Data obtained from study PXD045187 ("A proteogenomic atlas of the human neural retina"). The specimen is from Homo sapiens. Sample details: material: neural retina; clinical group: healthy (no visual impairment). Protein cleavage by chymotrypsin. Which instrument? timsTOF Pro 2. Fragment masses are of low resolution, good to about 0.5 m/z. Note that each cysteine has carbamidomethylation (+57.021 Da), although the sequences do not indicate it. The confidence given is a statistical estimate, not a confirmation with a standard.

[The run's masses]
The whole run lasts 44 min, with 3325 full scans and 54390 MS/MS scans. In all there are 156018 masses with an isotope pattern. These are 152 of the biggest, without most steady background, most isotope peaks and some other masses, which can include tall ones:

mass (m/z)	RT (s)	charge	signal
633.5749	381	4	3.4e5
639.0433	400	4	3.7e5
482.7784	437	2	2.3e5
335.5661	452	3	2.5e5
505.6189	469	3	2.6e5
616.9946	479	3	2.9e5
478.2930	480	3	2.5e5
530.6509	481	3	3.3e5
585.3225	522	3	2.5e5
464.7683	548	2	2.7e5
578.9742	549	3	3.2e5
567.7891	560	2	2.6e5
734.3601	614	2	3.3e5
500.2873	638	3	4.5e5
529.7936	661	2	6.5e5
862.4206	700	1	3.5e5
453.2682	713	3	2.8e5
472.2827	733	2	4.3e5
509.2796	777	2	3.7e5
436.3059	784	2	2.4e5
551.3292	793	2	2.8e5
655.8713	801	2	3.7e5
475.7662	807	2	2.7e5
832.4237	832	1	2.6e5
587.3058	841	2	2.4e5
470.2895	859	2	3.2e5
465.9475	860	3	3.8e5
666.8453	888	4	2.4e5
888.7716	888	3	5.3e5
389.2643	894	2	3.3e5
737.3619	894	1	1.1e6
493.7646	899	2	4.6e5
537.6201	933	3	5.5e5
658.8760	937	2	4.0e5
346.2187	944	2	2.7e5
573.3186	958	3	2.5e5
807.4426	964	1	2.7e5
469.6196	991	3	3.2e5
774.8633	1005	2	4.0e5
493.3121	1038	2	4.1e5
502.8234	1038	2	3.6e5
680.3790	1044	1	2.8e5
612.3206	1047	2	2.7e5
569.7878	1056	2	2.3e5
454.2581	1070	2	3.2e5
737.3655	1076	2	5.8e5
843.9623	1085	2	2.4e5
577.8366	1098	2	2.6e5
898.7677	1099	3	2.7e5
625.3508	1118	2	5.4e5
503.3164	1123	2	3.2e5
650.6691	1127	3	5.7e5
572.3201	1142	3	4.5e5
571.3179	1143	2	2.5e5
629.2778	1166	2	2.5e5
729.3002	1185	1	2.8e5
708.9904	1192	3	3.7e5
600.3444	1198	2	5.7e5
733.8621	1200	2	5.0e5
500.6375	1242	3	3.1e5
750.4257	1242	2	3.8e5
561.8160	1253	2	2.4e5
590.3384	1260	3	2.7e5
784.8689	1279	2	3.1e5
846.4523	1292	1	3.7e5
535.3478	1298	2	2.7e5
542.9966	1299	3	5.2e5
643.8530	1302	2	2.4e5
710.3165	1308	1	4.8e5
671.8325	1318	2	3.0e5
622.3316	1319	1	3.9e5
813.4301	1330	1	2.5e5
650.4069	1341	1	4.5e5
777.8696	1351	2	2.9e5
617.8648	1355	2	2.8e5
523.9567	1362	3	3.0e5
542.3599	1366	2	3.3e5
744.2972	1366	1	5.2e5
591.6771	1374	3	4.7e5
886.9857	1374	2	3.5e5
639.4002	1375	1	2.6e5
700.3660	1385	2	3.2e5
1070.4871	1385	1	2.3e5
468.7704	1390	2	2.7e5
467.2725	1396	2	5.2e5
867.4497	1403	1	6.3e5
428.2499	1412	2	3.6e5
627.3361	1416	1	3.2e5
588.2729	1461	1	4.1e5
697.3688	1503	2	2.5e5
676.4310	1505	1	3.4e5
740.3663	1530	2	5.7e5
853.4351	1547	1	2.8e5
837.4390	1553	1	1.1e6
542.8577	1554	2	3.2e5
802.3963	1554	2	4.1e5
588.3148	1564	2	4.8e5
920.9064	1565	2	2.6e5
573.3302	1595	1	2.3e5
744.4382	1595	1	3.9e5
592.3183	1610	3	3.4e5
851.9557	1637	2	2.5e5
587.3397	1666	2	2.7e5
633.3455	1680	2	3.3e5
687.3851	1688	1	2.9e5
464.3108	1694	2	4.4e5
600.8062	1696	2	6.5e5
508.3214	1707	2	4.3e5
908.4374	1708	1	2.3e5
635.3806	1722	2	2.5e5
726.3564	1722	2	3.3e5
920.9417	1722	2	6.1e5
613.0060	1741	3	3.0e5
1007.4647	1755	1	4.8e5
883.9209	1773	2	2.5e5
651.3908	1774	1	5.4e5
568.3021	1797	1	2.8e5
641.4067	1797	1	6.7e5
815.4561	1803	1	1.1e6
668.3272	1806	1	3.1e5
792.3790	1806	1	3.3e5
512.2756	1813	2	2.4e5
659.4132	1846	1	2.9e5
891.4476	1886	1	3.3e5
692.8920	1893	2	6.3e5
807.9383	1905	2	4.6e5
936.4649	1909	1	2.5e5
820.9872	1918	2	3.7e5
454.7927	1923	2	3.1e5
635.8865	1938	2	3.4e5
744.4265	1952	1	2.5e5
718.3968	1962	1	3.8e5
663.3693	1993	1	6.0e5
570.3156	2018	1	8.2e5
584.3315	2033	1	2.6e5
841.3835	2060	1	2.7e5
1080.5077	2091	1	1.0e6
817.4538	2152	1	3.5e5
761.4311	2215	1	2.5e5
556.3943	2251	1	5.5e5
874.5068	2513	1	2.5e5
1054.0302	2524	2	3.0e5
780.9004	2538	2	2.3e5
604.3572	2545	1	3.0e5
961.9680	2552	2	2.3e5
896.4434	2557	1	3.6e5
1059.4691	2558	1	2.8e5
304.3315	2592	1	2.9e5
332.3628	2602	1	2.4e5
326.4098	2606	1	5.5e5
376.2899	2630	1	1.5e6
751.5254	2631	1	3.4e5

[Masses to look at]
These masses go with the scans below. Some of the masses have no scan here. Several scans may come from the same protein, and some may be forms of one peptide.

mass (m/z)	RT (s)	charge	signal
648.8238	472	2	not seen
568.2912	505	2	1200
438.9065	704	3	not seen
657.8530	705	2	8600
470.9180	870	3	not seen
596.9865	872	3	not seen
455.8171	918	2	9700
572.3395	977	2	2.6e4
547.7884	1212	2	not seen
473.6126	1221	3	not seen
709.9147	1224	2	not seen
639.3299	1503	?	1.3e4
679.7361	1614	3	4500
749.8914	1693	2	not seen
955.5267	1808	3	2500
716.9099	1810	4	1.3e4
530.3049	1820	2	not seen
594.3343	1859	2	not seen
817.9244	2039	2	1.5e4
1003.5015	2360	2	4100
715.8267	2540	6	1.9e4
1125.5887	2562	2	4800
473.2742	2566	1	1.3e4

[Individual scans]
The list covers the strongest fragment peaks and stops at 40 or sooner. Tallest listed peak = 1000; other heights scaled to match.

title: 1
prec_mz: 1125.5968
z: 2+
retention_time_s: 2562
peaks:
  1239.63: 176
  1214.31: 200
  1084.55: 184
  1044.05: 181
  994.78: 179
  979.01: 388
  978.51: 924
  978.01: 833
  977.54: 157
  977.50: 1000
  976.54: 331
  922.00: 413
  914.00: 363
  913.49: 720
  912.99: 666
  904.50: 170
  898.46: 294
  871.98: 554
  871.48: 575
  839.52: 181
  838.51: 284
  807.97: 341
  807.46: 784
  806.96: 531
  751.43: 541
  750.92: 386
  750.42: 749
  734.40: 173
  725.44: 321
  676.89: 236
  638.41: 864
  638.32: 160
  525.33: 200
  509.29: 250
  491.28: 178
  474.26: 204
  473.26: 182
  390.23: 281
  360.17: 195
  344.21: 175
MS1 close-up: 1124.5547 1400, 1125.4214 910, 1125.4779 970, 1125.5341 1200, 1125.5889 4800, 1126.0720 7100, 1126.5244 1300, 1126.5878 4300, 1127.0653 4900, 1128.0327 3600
Annotation:
* 390.23 = y3-H2O+
* 491.28 = y4-H2O+
* 509.29 = y4+
* 525.33 = b5+
* 638.32 = y5+ or b6+
* 725.44 = b7+
* 734.40 = y6-NH3+
* 751.43 = y6+
* 838.51 = b8+
* 839.52 = b8+ 13C
* 898.46 = y7+
* 1239.63 = b12+
Rank 1: IPTNVISITDGQIFLETELF
Est. probability: 0.85
Close rivals: other 0.15

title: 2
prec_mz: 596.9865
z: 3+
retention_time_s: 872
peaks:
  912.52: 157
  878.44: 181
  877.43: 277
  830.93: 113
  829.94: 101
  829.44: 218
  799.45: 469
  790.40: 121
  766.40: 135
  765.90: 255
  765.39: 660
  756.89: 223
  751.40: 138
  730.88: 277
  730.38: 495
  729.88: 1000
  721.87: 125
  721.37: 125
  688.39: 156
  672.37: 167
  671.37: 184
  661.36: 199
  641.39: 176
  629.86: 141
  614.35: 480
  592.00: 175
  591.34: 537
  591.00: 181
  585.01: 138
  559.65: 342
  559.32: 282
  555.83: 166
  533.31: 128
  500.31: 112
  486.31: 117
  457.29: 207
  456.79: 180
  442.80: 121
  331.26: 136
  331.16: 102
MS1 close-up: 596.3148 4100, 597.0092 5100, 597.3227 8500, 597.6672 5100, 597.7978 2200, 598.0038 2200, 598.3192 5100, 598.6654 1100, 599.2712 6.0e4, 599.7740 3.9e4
Annotation:
* 331.26 = y3+
* 456.79 = b9++
* 500.31 = b10++
* 533.31 = y5+
* 555.83 = b11-H2O++
* 559.65 = y10++
* 591.34 = precursor-H2O+++
* 614.35 = b6+
* 661.36 = y6+
* 671.37 = b7+
* 729.88 = b14++
* 765.39 = b15++
* 790.40 = y7+
* 799.45 = b8+
* 829.44 = b16++
* 877.43 = y8+
* 878.44 = y8+ 13C
* 912.52 = b9+
Rank 1: GTIRADGKISEQSDAKL
Est. probability: 0.99

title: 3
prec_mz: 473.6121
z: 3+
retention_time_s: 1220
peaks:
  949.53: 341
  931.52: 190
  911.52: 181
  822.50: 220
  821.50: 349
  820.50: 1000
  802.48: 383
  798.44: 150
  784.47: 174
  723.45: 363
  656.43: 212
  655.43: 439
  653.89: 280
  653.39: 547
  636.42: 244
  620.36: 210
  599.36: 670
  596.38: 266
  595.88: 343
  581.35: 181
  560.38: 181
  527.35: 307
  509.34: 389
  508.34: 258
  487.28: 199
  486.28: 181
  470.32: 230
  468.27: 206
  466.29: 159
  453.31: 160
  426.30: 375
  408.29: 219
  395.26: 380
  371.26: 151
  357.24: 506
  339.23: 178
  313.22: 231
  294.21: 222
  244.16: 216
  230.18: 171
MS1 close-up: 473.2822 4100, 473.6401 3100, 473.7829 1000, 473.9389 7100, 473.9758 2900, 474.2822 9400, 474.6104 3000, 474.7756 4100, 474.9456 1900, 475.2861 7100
Annotation:
* 294.21 = y2+
* 339.23 = b3-H2O+
* 357.24 = b3+
* 395.26 = y3+
* 453.31 = b4-NH3+
* 466.29 = y8-H2O++
* 470.32 = b4+
* 508.34 = y4+
* 581.35 = b5-H2O+
* 595.88 = y10++
* 599.36 = b5+
* 636.42 = y5+
* 653.39 = y11++
* 723.45 = y6+
* 820.50 = y7+
* 821.50 = y7+ 13C
* 911.52 = b8+
* 931.52 = y8-H2O+
* 949.53 = y8+
Rank 1: LDKLEPSKITKF
Est. probability: 0.99

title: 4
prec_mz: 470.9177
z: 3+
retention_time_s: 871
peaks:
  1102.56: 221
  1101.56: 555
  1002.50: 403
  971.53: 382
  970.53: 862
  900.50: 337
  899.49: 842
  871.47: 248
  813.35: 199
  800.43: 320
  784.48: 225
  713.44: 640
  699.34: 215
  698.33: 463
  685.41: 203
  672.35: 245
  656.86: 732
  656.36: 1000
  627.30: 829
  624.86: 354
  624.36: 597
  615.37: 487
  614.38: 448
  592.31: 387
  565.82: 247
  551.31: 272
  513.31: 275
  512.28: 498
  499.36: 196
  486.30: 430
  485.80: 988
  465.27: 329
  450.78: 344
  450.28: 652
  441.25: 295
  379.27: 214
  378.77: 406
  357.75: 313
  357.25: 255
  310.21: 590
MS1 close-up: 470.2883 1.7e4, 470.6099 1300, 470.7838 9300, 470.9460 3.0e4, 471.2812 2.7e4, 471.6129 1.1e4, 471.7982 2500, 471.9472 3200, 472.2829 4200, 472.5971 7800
Annotation:
* 310.21 = y2+
* 357.25 = b6++
* 441.25 = y3+
* 450.28 = b8++
* 465.27 = precursor-H2O+++
* 485.80 = b9++
* 512.28 = y4+
* 551.31 = b10++
* 592.31 = y10++
* 615.37 = b11++
* 627.30 = y5+
* 656.36 = y11++
* 685.41 = a6+
* 698.33 = y6+
* 699.34 = y6+ 13C
* 713.44 = b6+
* 784.48 = b7+
* 813.35 = y7+
* 871.47 = a8+
* 899.49 = b8+
* 900.50 = b8+ 13C
* 970.53 = b9+
* 971.53 = b9+ 13C
* 1101.56 = b10+
* 1102.56 = b10+ 13C
Rank 1: VKRLTDADAMKY
Est. probability: 0.99

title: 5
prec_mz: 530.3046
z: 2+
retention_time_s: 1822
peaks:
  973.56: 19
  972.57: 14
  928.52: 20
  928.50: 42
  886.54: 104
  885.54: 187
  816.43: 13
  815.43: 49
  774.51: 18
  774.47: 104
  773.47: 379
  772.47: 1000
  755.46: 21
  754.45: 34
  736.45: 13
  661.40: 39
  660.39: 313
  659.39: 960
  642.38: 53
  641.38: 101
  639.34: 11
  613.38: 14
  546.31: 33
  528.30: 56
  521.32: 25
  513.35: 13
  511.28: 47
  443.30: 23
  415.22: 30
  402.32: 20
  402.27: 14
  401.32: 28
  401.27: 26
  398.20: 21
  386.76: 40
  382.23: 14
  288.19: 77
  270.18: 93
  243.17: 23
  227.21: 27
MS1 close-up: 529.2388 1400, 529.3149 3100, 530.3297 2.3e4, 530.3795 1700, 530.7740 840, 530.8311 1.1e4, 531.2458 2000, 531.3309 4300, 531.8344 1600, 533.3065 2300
Annotation:
* 227.21 = y2-H2O+
* 270.18 = b3-H2O+
* 288.19 = b3+
* 386.76 = y6++
* 443.30 = y7++
* 521.32 = precursor-H2O++
* 641.38 = b6-H2O+ or y5-H2O+
* 659.39 = y5+
* 660.39 = y5+ 13C
* 754.45 = y6-H2O+
* 772.47 = y6+
* 773.47 = y6+ 13C
* 815.43 = b7+
* 816.43 = b7+ 13C
* 885.54 = y7+
* 886.54 = y7+ 13C
* 928.50 = b8+
Rank 1: SSILEERIL
Est. probability: 0.99

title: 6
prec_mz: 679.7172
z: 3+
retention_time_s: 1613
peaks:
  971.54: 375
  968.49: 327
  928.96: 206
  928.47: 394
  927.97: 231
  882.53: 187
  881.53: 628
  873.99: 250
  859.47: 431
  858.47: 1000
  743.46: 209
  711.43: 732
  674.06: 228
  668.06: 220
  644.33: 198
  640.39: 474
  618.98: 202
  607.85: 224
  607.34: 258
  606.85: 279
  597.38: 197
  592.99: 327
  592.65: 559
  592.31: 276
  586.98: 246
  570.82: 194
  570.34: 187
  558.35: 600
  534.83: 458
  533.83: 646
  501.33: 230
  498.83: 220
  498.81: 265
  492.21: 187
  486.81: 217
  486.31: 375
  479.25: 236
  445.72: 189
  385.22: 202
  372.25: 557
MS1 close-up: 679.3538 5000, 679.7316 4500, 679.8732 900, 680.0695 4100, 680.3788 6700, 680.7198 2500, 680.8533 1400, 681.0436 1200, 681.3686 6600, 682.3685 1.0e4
Annotation:
* 372.25 = y8++
* 486.31 = y10++
* 501.33 = y5+
* 533.83 = b11++
* 558.35 = y6+
* 607.34 = y13++
* 640.39 = b6+
* 674.06 = precursor-H2O+++
* 711.43 = b7+
* 743.46 = y8+
* 858.47 = y9+
* 859.47 = y9+ 13C
* 873.99 = b18++
* 881.53 = b9+
* 882.53 = b9+ 13C
* 971.54 = y10+
Rank 1: LGRVVDALGNAIDGKGPIGSK
Est. probability: 0.99

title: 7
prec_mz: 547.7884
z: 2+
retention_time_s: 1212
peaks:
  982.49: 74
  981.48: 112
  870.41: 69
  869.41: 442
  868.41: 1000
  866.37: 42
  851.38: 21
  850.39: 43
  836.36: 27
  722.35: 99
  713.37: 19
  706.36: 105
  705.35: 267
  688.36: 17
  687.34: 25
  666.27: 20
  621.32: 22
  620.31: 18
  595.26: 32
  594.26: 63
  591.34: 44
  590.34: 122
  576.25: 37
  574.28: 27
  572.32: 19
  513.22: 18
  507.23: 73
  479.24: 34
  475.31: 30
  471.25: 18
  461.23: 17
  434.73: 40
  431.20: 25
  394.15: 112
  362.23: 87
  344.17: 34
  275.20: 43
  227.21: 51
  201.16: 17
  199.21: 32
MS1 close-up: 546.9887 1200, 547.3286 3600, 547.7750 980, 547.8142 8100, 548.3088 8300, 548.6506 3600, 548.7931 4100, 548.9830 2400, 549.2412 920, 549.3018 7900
Annotation:
* 199.21 = a2+
* 227.21 = b2+
* 275.20 = y2+
* 362.23 = y3+ or a3+
* 434.73 = y7++
* 475.31 = y4+
* 572.32 = y5-H2O+
* 590.34 = y5+
* 591.34 = y5+ 13C
* 620.31 = b5+
* 687.34 = y6-H2O+
* 705.35 = y6+
* 706.36 = y6+ 13C
* 850.39 = y7-H2O+
* 868.41 = y7+
* 869.41 = y7+ 13C
* 981.48 = y8+
* 982.49 = y8+ 13C
Rank 1: IIYDDLSKQ
Est. probability: 0.99

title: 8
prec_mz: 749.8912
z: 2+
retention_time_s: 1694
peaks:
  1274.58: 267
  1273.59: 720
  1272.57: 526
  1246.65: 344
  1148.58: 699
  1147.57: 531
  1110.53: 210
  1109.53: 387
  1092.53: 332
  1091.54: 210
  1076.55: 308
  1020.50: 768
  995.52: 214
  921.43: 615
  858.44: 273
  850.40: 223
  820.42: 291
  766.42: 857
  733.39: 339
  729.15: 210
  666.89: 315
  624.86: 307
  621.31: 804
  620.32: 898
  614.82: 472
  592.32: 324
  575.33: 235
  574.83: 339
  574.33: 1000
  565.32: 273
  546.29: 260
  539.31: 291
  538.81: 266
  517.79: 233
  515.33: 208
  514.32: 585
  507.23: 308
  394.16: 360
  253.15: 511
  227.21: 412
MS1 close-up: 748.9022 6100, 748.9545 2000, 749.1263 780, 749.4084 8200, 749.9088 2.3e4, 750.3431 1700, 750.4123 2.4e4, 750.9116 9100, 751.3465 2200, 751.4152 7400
Against scan 7, this peptide measures about 404.21 Da heavier. Shared peaks include that scan's b2+ and b5+. Shifted by that mass: scan 7's y6+ to 1109.53 (y10+ here), y7+ to 1272.57 (y11+ here).
Annotation:
* 227.21 = b2+
* 253.15 = y2+
* 538.81 = b9++
* 546.29 = y10-H2O++
* 565.32 = b10-H2O++
* 574.33 = b10++
* 592.32 = a5+
* 620.32 = b5+
* 733.39 = b6+
* 766.42 = y7+
* 820.42 = b7+
* 1076.55 = b9+
* 1091.54 = y10-H2O+
* 1109.53 = y10+
* 1110.53 = y10+ 13C
* 1147.57 = b10+
* 1246.65 = b11+
* 1272.57 = y11+
Rank 1: IIYDDLSKQAVAY
Est. probability: 0.99

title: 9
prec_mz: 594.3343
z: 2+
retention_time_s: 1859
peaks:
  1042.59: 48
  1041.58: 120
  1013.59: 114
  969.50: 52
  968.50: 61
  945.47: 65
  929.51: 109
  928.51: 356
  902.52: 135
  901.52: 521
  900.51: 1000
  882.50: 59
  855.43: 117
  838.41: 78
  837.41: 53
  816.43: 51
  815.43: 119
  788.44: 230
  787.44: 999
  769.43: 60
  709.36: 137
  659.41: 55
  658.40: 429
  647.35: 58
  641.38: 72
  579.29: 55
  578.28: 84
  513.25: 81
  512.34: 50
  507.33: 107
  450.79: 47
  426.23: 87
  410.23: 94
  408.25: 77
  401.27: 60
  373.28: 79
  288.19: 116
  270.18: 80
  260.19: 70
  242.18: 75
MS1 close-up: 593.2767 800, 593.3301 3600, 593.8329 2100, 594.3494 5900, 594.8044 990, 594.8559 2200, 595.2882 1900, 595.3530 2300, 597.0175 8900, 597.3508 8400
Relative to scan 5, this peptide measures about 128.06 Da heavier. Recurring here: scan 5's b3+, b7+ and b8+. Moved by the same mass, divided by the ion's charge: scan 5's y5+ to 787.44 (y7+ here), y6+ to 900.51 (y8+ here), y6++ to 450.79 (y8++ here), y7+ to 1013.59 (y9+ here), y7++ to 507.33 (y9++ here).
Annotation:
* 242.18 = y3-H2O+
* 270.18 = b3-H2O+
* 288.19 = b3+
* 401.27 = b4+
* 408.25 = b7++
* 450.79 = y8++
* 507.33 = y9++
* 658.40 = y6+
* 769.43 = y7-H2O+
* 787.44 = y7+
* 788.44 = y7+ 13C
* 815.43 = b7+
* 816.43 = b7+ 13C
* 882.50 = y8-H2O+
* 900.51 = y8+
* 901.52 = y8+ 13C
* 928.51 = b8+
* 929.51 = b8+ 13C
* 1013.59 = y9+
* 1041.58 = b9+
* 1042.59 = b9+ 13C
Rank 1: SSILEERILGA
Est. probability: 0.99

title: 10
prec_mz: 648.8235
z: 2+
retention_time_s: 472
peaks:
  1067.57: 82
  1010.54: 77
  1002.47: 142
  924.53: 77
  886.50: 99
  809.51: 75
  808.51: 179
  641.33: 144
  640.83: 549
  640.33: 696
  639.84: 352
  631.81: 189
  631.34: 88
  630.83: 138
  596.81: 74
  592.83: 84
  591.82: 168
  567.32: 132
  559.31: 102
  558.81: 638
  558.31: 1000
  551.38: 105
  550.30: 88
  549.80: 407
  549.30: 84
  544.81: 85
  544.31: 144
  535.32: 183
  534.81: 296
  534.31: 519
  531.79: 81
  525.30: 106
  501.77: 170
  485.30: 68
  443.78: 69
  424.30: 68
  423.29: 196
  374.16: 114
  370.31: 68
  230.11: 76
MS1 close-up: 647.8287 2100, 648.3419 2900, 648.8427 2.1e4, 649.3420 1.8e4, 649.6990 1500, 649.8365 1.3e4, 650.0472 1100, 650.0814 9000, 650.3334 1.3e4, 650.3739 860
Annotation:
* 230.11 = b2+
* 374.16 = b4+
* 423.29 = y3+
* 424.30 = y3+ 13C
* 501.77 = b9++
* 525.30 = y9-H2O++
* 534.31 = y9++ or y4-NH3+
* 551.38 = y4+
* 558.31 = b10++
* 591.82 = y10++
* 639.84 = precursor-H2O++
* 808.51 = y6+
* 809.51 = y6+ 13C
* 1002.47 = b9+
* 1010.54 = y8+
* 1067.57 = y9+
Rank 1: NDGSDEKKKLY
Est. probability: 0.99

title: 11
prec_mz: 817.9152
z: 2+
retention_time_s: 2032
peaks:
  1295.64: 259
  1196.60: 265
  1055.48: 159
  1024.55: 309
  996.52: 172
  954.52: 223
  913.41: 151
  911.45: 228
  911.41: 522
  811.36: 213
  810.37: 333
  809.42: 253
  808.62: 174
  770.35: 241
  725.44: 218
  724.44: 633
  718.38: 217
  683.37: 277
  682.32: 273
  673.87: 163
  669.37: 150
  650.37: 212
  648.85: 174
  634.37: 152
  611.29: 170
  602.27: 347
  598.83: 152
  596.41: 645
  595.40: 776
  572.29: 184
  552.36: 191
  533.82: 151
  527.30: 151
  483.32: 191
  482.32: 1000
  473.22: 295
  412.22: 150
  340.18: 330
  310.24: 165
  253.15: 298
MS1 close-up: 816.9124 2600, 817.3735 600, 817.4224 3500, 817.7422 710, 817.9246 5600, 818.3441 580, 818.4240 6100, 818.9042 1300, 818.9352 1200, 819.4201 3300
Annotation:
* 253.15 = y2+
* 340.18 = y3+
* 482.32 = b5+
* 483.32 = b5+ 13C
* 595.40 = b6+
* 611.29 = y6+
* 682.32 = y7+
* 724.44 = b7+
* 725.44 = b7+ 13C
* 810.37 = y8+
* 811.36 = y8+ 13C
* 911.41 = y9+
* 1024.55 = b10+
* 1196.60 = b12+
* 1295.64 = b13+
Rank 1: TALPVIETQAGDVSAY
Est. probability: 0.99

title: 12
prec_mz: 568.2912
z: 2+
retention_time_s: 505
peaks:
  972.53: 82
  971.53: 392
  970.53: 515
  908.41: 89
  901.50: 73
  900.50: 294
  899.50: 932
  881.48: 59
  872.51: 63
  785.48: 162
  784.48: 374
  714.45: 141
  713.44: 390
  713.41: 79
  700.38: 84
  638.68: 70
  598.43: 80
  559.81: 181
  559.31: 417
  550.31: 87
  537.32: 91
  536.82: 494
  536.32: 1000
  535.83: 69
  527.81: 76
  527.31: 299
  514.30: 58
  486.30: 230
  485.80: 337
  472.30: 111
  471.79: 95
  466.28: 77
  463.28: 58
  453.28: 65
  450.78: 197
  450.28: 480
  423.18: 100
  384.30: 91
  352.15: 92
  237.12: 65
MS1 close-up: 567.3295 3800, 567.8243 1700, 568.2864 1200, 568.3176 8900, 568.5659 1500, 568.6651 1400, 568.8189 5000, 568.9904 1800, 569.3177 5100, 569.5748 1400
Relative to scan 4, this peptide measures about 275.16 Da lighter. Recurring here: that scan's b6+, b7+, b8+, b8++, b9+ and b9++. Moved by the same mass: scan 4's y4+ to 237.12 (y2+ here), y5+ to 352.15 (y3+ here), y6+ to 423.18 (y4+ here).
Annotation:
* 237.12 = y2+
* 352.15 = y3+
* 384.30 = b3+
* 423.18 = y4+
* 450.28 = b8++
* 485.80 = b9++
* 559.31 = precursor-H2O++
* 598.43 = b5+
* 713.44 = b6+
* 714.45 = b6+ 13C
* 784.48 = b7+
* 785.48 = b7+ 13C
* 881.48 = b8-H2O+
* 899.50 = b8+
* 900.50 = b8+ 13C
* 908.41 = y8+
* 970.53 = b9+
* 971.53 = b9+ 13C
Rank 1: VKRLTDADAM(+15.99)
Est. probability: 0.99

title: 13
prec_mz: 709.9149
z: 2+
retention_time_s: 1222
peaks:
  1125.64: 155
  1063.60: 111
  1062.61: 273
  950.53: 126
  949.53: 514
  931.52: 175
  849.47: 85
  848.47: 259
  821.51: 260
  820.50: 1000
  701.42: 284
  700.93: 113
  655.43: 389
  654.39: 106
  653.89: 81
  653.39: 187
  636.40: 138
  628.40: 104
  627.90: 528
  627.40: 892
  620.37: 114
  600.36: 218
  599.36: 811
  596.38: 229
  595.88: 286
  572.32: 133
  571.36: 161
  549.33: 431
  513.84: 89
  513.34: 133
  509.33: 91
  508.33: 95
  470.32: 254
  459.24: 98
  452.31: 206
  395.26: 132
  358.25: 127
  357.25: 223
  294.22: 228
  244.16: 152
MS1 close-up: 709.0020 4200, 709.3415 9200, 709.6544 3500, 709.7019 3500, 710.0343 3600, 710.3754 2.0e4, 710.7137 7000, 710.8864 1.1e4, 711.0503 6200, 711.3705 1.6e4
Same neutral mass as scan 3, at another charge and at about the same time. The peaks in common include that scan's y2+, y3+, y4+, y5+, y7+, y8+, y10++ and y11++.
Annotation:
* 294.22 = y2+
* 357.25 = b3+
* 395.26 = y3+
* 452.31 = b4-H2O+
* 470.32 = b4+
* 508.33 = y4+
* 571.36 = a5+
* 595.88 = y10++
* 599.36 = b5+
* 600.36 = b5+ 13C
* 627.40 = b11++
* 636.40 = y5+
* 653.39 = y11++
* 700.93 = precursor-H2O++
* 820.50 = y7+
* 821.51 = y7+ 13C
* 931.52 = y8-H2O+
* 949.53 = y8+
* 950.53 = y8+ 13C
* 1062.61 = y9+
* 1063.60 = y9+ 13C
* 1125.64 = b10+
Rank 1: LDKLEPSKITKF
Est. probability: 0.99

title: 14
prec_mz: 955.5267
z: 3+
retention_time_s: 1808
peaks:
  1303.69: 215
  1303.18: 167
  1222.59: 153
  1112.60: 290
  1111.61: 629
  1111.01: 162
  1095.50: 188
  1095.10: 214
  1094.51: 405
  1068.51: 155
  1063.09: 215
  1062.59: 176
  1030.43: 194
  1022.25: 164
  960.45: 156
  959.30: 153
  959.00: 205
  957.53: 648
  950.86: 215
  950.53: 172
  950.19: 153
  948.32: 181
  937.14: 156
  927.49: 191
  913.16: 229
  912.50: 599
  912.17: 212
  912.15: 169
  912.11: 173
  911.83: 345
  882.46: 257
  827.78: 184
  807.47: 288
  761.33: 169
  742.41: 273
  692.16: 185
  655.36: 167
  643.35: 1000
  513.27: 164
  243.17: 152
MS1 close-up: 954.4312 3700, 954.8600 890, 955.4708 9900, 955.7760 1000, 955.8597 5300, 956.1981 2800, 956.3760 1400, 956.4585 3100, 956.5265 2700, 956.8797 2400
Annotation:
* 243.17 = y2-H2O+
* 643.35 = y6+
* 742.41 = y7+
* 911.83 = b26+++
* 927.49 = a9+
* 1062.59 = b20++
* 1111.61 = b21++
* 1303.18 = b25++
Rank 1: GNDKLIKEGDIVKRTGAIVDVPVGEEL
Est. probability: 0.60
Close rivals: other 0.40

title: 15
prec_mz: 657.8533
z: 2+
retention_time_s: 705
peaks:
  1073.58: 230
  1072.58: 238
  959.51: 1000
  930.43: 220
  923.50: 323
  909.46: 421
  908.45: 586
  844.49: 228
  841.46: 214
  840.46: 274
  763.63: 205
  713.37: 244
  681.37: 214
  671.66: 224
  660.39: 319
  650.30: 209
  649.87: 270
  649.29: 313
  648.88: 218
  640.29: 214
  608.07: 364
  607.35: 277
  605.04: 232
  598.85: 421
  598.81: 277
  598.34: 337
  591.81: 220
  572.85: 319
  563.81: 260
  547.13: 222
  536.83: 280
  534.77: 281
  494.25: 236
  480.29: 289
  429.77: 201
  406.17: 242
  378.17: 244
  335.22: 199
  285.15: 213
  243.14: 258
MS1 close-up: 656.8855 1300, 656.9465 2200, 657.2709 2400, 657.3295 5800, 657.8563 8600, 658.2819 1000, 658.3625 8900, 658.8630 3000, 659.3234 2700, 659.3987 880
Annotation:
* 243.14 = b3+
* 335.22 = y3+
* 480.29 = y10++
* 536.83 = y11++
* 598.34 = b13++
* 649.29 = precursor-H2O++
* 713.37 = b8+
* 844.49 = y9+
* 923.50 = b10+
* 959.51 = y10+
* 1072.58 = y11+
Rank 1: GNAIDGKGPIGSKT
Est. probability: 0.99

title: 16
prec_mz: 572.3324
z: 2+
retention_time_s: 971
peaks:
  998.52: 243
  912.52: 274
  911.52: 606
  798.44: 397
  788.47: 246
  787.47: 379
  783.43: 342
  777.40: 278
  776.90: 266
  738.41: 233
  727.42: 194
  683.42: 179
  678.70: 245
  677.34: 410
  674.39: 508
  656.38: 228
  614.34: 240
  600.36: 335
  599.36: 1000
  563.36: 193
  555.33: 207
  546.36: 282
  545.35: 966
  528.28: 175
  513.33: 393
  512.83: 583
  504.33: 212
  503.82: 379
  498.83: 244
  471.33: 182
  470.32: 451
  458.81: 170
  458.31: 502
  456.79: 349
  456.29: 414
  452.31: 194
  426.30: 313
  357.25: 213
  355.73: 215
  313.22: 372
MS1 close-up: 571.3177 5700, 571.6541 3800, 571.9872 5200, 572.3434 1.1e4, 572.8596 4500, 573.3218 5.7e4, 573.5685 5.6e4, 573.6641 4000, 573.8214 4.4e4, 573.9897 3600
Compared with scan 3, this peptide measures about 275.16 Da lighter. Recurring here: that scan's b3+, b4+, b5+ and b8+. Moved by the same mass, divided by the ion's charge: that scan's y7+ to 545.35 (y5+ here), y8+ to 674.39 (y6+ here), y10++ to 458.31 (y8++ here).
Annotation:
* 357.25 = b3+
* 452.31 = b4-H2O+
* 456.29 = b8++
* 458.31 = y8++
* 470.32 = b4+
* 471.33 = b4+ 13C
* 512.83 = b9++
* 528.28 = y5-NH3+
* 545.35 = y5+
* 546.36 = y5+ 13C
* 563.36 = precursor-H2O++
* 599.36 = b5+
* 600.36 = b5+ 13C
* 656.38 = y6-H2O+
* 674.39 = y6+
* 783.43 = b7+
* 787.47 = y7+
* 788.47 = y7+ 13C
* 911.52 = b8+
* 912.52 = b8+ 13C
Rank 1: LDKLEPSKIT
Est. probability: 0.99

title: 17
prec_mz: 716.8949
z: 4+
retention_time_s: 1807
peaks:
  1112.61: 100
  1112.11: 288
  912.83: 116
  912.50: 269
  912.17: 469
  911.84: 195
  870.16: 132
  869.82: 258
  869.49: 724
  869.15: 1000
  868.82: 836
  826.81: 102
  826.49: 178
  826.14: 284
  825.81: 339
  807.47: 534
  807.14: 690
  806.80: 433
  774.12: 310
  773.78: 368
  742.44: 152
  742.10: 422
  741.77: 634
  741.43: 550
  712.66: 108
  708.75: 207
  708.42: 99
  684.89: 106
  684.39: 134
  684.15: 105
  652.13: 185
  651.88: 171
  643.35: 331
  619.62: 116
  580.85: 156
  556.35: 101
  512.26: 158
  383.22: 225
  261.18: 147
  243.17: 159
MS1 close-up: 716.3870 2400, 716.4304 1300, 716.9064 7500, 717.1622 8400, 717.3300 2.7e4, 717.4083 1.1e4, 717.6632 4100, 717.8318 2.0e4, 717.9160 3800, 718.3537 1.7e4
Annotation:
* 243.17 = y2-H2O+
* 261.18 = y2+
* 643.35 = y6+
* 708.75 = b20+++
* 712.66 = precursor-H2O++++
* 741.77 = b21+++
* 742.10 = y21+++ or y7+
* 807.14 = b23+++
* 825.81 = b24+++ or b15-H2O++
* 869.15 = b25+++
* 912.17 = b26+++
* 1112.11 = b21++
* 1112.61 = y21++
Rank 1: GNDKLIKEGDIVKRTGAIVDVPVGEEL
Est. probability: 0.90

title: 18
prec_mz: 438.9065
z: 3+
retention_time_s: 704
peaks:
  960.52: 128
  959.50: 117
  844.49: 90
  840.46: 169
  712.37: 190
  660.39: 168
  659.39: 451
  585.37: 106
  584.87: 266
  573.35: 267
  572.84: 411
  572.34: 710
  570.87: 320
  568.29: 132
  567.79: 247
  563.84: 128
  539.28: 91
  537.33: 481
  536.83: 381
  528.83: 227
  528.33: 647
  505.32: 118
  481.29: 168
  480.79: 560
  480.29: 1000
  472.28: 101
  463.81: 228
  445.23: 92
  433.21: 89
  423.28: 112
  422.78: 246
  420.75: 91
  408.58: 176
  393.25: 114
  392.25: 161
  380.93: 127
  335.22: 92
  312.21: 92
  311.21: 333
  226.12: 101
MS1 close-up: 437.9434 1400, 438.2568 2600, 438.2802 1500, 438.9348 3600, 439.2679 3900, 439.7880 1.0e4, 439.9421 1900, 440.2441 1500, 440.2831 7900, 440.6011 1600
The same neutral mass as scan 15, at another charge and at about the same time. Shared peaks include scan 15's y3+, y9+, y10+, y10++ and y11++.
Annotation:
* 226.12 = b3-NH3+
* 335.22 = y3+
* 392.25 = y4+
* 422.78 = y9++
* 433.21 = precursor-H2O+++
* 480.29 = y10++
* 505.32 = y5+
* 528.33 = b6+
* 536.83 = y11++
* 572.34 = y12++
* 585.37 = y6-NH3+
* 659.39 = y7+
* 660.39 = y7+ 13C
* 844.49 = y9+
* 959.50 = y10+
Rank 1: GNAIDGKGPIGSKT
Est. probability: 0.99

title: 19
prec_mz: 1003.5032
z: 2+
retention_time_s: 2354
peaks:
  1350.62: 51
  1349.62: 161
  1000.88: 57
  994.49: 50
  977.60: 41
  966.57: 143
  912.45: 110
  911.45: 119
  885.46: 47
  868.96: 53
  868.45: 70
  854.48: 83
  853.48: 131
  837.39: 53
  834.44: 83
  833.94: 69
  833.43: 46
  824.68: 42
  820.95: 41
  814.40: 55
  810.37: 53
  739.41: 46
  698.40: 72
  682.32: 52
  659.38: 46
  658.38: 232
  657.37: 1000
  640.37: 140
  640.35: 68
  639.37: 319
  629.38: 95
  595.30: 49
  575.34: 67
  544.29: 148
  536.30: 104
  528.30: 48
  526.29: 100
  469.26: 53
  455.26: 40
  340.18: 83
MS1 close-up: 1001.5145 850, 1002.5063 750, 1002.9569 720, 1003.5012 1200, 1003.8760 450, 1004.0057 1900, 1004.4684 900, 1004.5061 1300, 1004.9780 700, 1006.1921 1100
Against scan 11, this peptide measures about 371.18 Da heavier. The peaks in common include scan 11's y3+, y7+, y8+ and y9+. Shifted by that mass: that scan's b5+ to 853.48 (b10+ here), b6+ to 966.57 (b11+ here).
Annotation:
* 340.18 = y3+
* 455.26 = b6-H2O+
* 526.29 = b7-H2O+
* 536.30 = y5-H2O+
* 544.29 = b7+
* 629.38 = a8+
* 639.37 = b8-H2O+
* 657.37 = b8+
* 658.38 = b8+ 13C
* 682.32 = y7+
* 810.37 = y8+
* 853.48 = b10+
* 854.48 = b10+ 13C
* 911.45 = y9+
* 966.57 = b11+
* 994.49 = precursor-H2O++
* 1349.62 = y13+
* 1350.62 = y13+ 13C
Rank 1: GGGSLTALPVIETQAGDVSAY
Est. probability: 0.90

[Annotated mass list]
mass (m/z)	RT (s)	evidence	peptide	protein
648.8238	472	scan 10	NDGSDEKKKLY	ATP5F1A
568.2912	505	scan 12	VKRLTDADAM(+15.99)	ATP5F1A
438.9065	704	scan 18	GNAIDGKGPIGSKT	ATP5F1A
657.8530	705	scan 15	GNAIDGKGPIGSKT	ATP5F1A
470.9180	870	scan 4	VKRLTDADAMKY	ATP5F1A
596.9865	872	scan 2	GTIRADGKISEQSDAKL	ATP5F1A
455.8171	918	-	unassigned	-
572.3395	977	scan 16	LDKLEPSKIT	ATP5F1A
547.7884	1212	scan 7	IIYDDLSKQ	ATP5F1A
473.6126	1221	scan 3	LDKLEPSKITKF	ATP5F1A
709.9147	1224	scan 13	LDKLEPSKITKF	ATP5F1A
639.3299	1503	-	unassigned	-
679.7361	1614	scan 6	LGRVVDALGNAIDGKGPIGSK	ATP5F1A
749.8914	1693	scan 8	IIYDDLSKQAVAY	ATP5F1A
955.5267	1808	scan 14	GNDKLIKEGDIVKRTGAIVDVPVGEEL (uncertain)	ATP5F1A, if the peptide is right
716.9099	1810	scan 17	GNDKLIKEGDIVKRTGAIVDVPVGEEL	ATP5F1A
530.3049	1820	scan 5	SSILEERIL	ATP5F1A
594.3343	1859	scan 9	SSILEERILGA	ATP5F1A
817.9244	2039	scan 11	TALPVIETQAGDVSAY	ATP5F1A
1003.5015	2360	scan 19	GGGSLTALPVIETQAGDVSAY	ATP5F1A
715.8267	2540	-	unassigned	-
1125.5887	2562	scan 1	IPTNVISITDGQIFLETELF	ATP5F1A
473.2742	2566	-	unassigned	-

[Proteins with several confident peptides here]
- Scans 1, 2, 3, 4, 5, 6, 7, 8, 9, 10, 11, 12, 13, 15, 16, 17, 18 and 19: 16 peptides of ATP synthase F(1) complex subunit alpha, mitochondrial (ATP5F1A, P25705). These scans cover residues 52-62, 120-168, 233-243, 260-271, 309-321, 360-400, 496-507 and 524-540 of its 553 residues. Scan 14 may belong here too.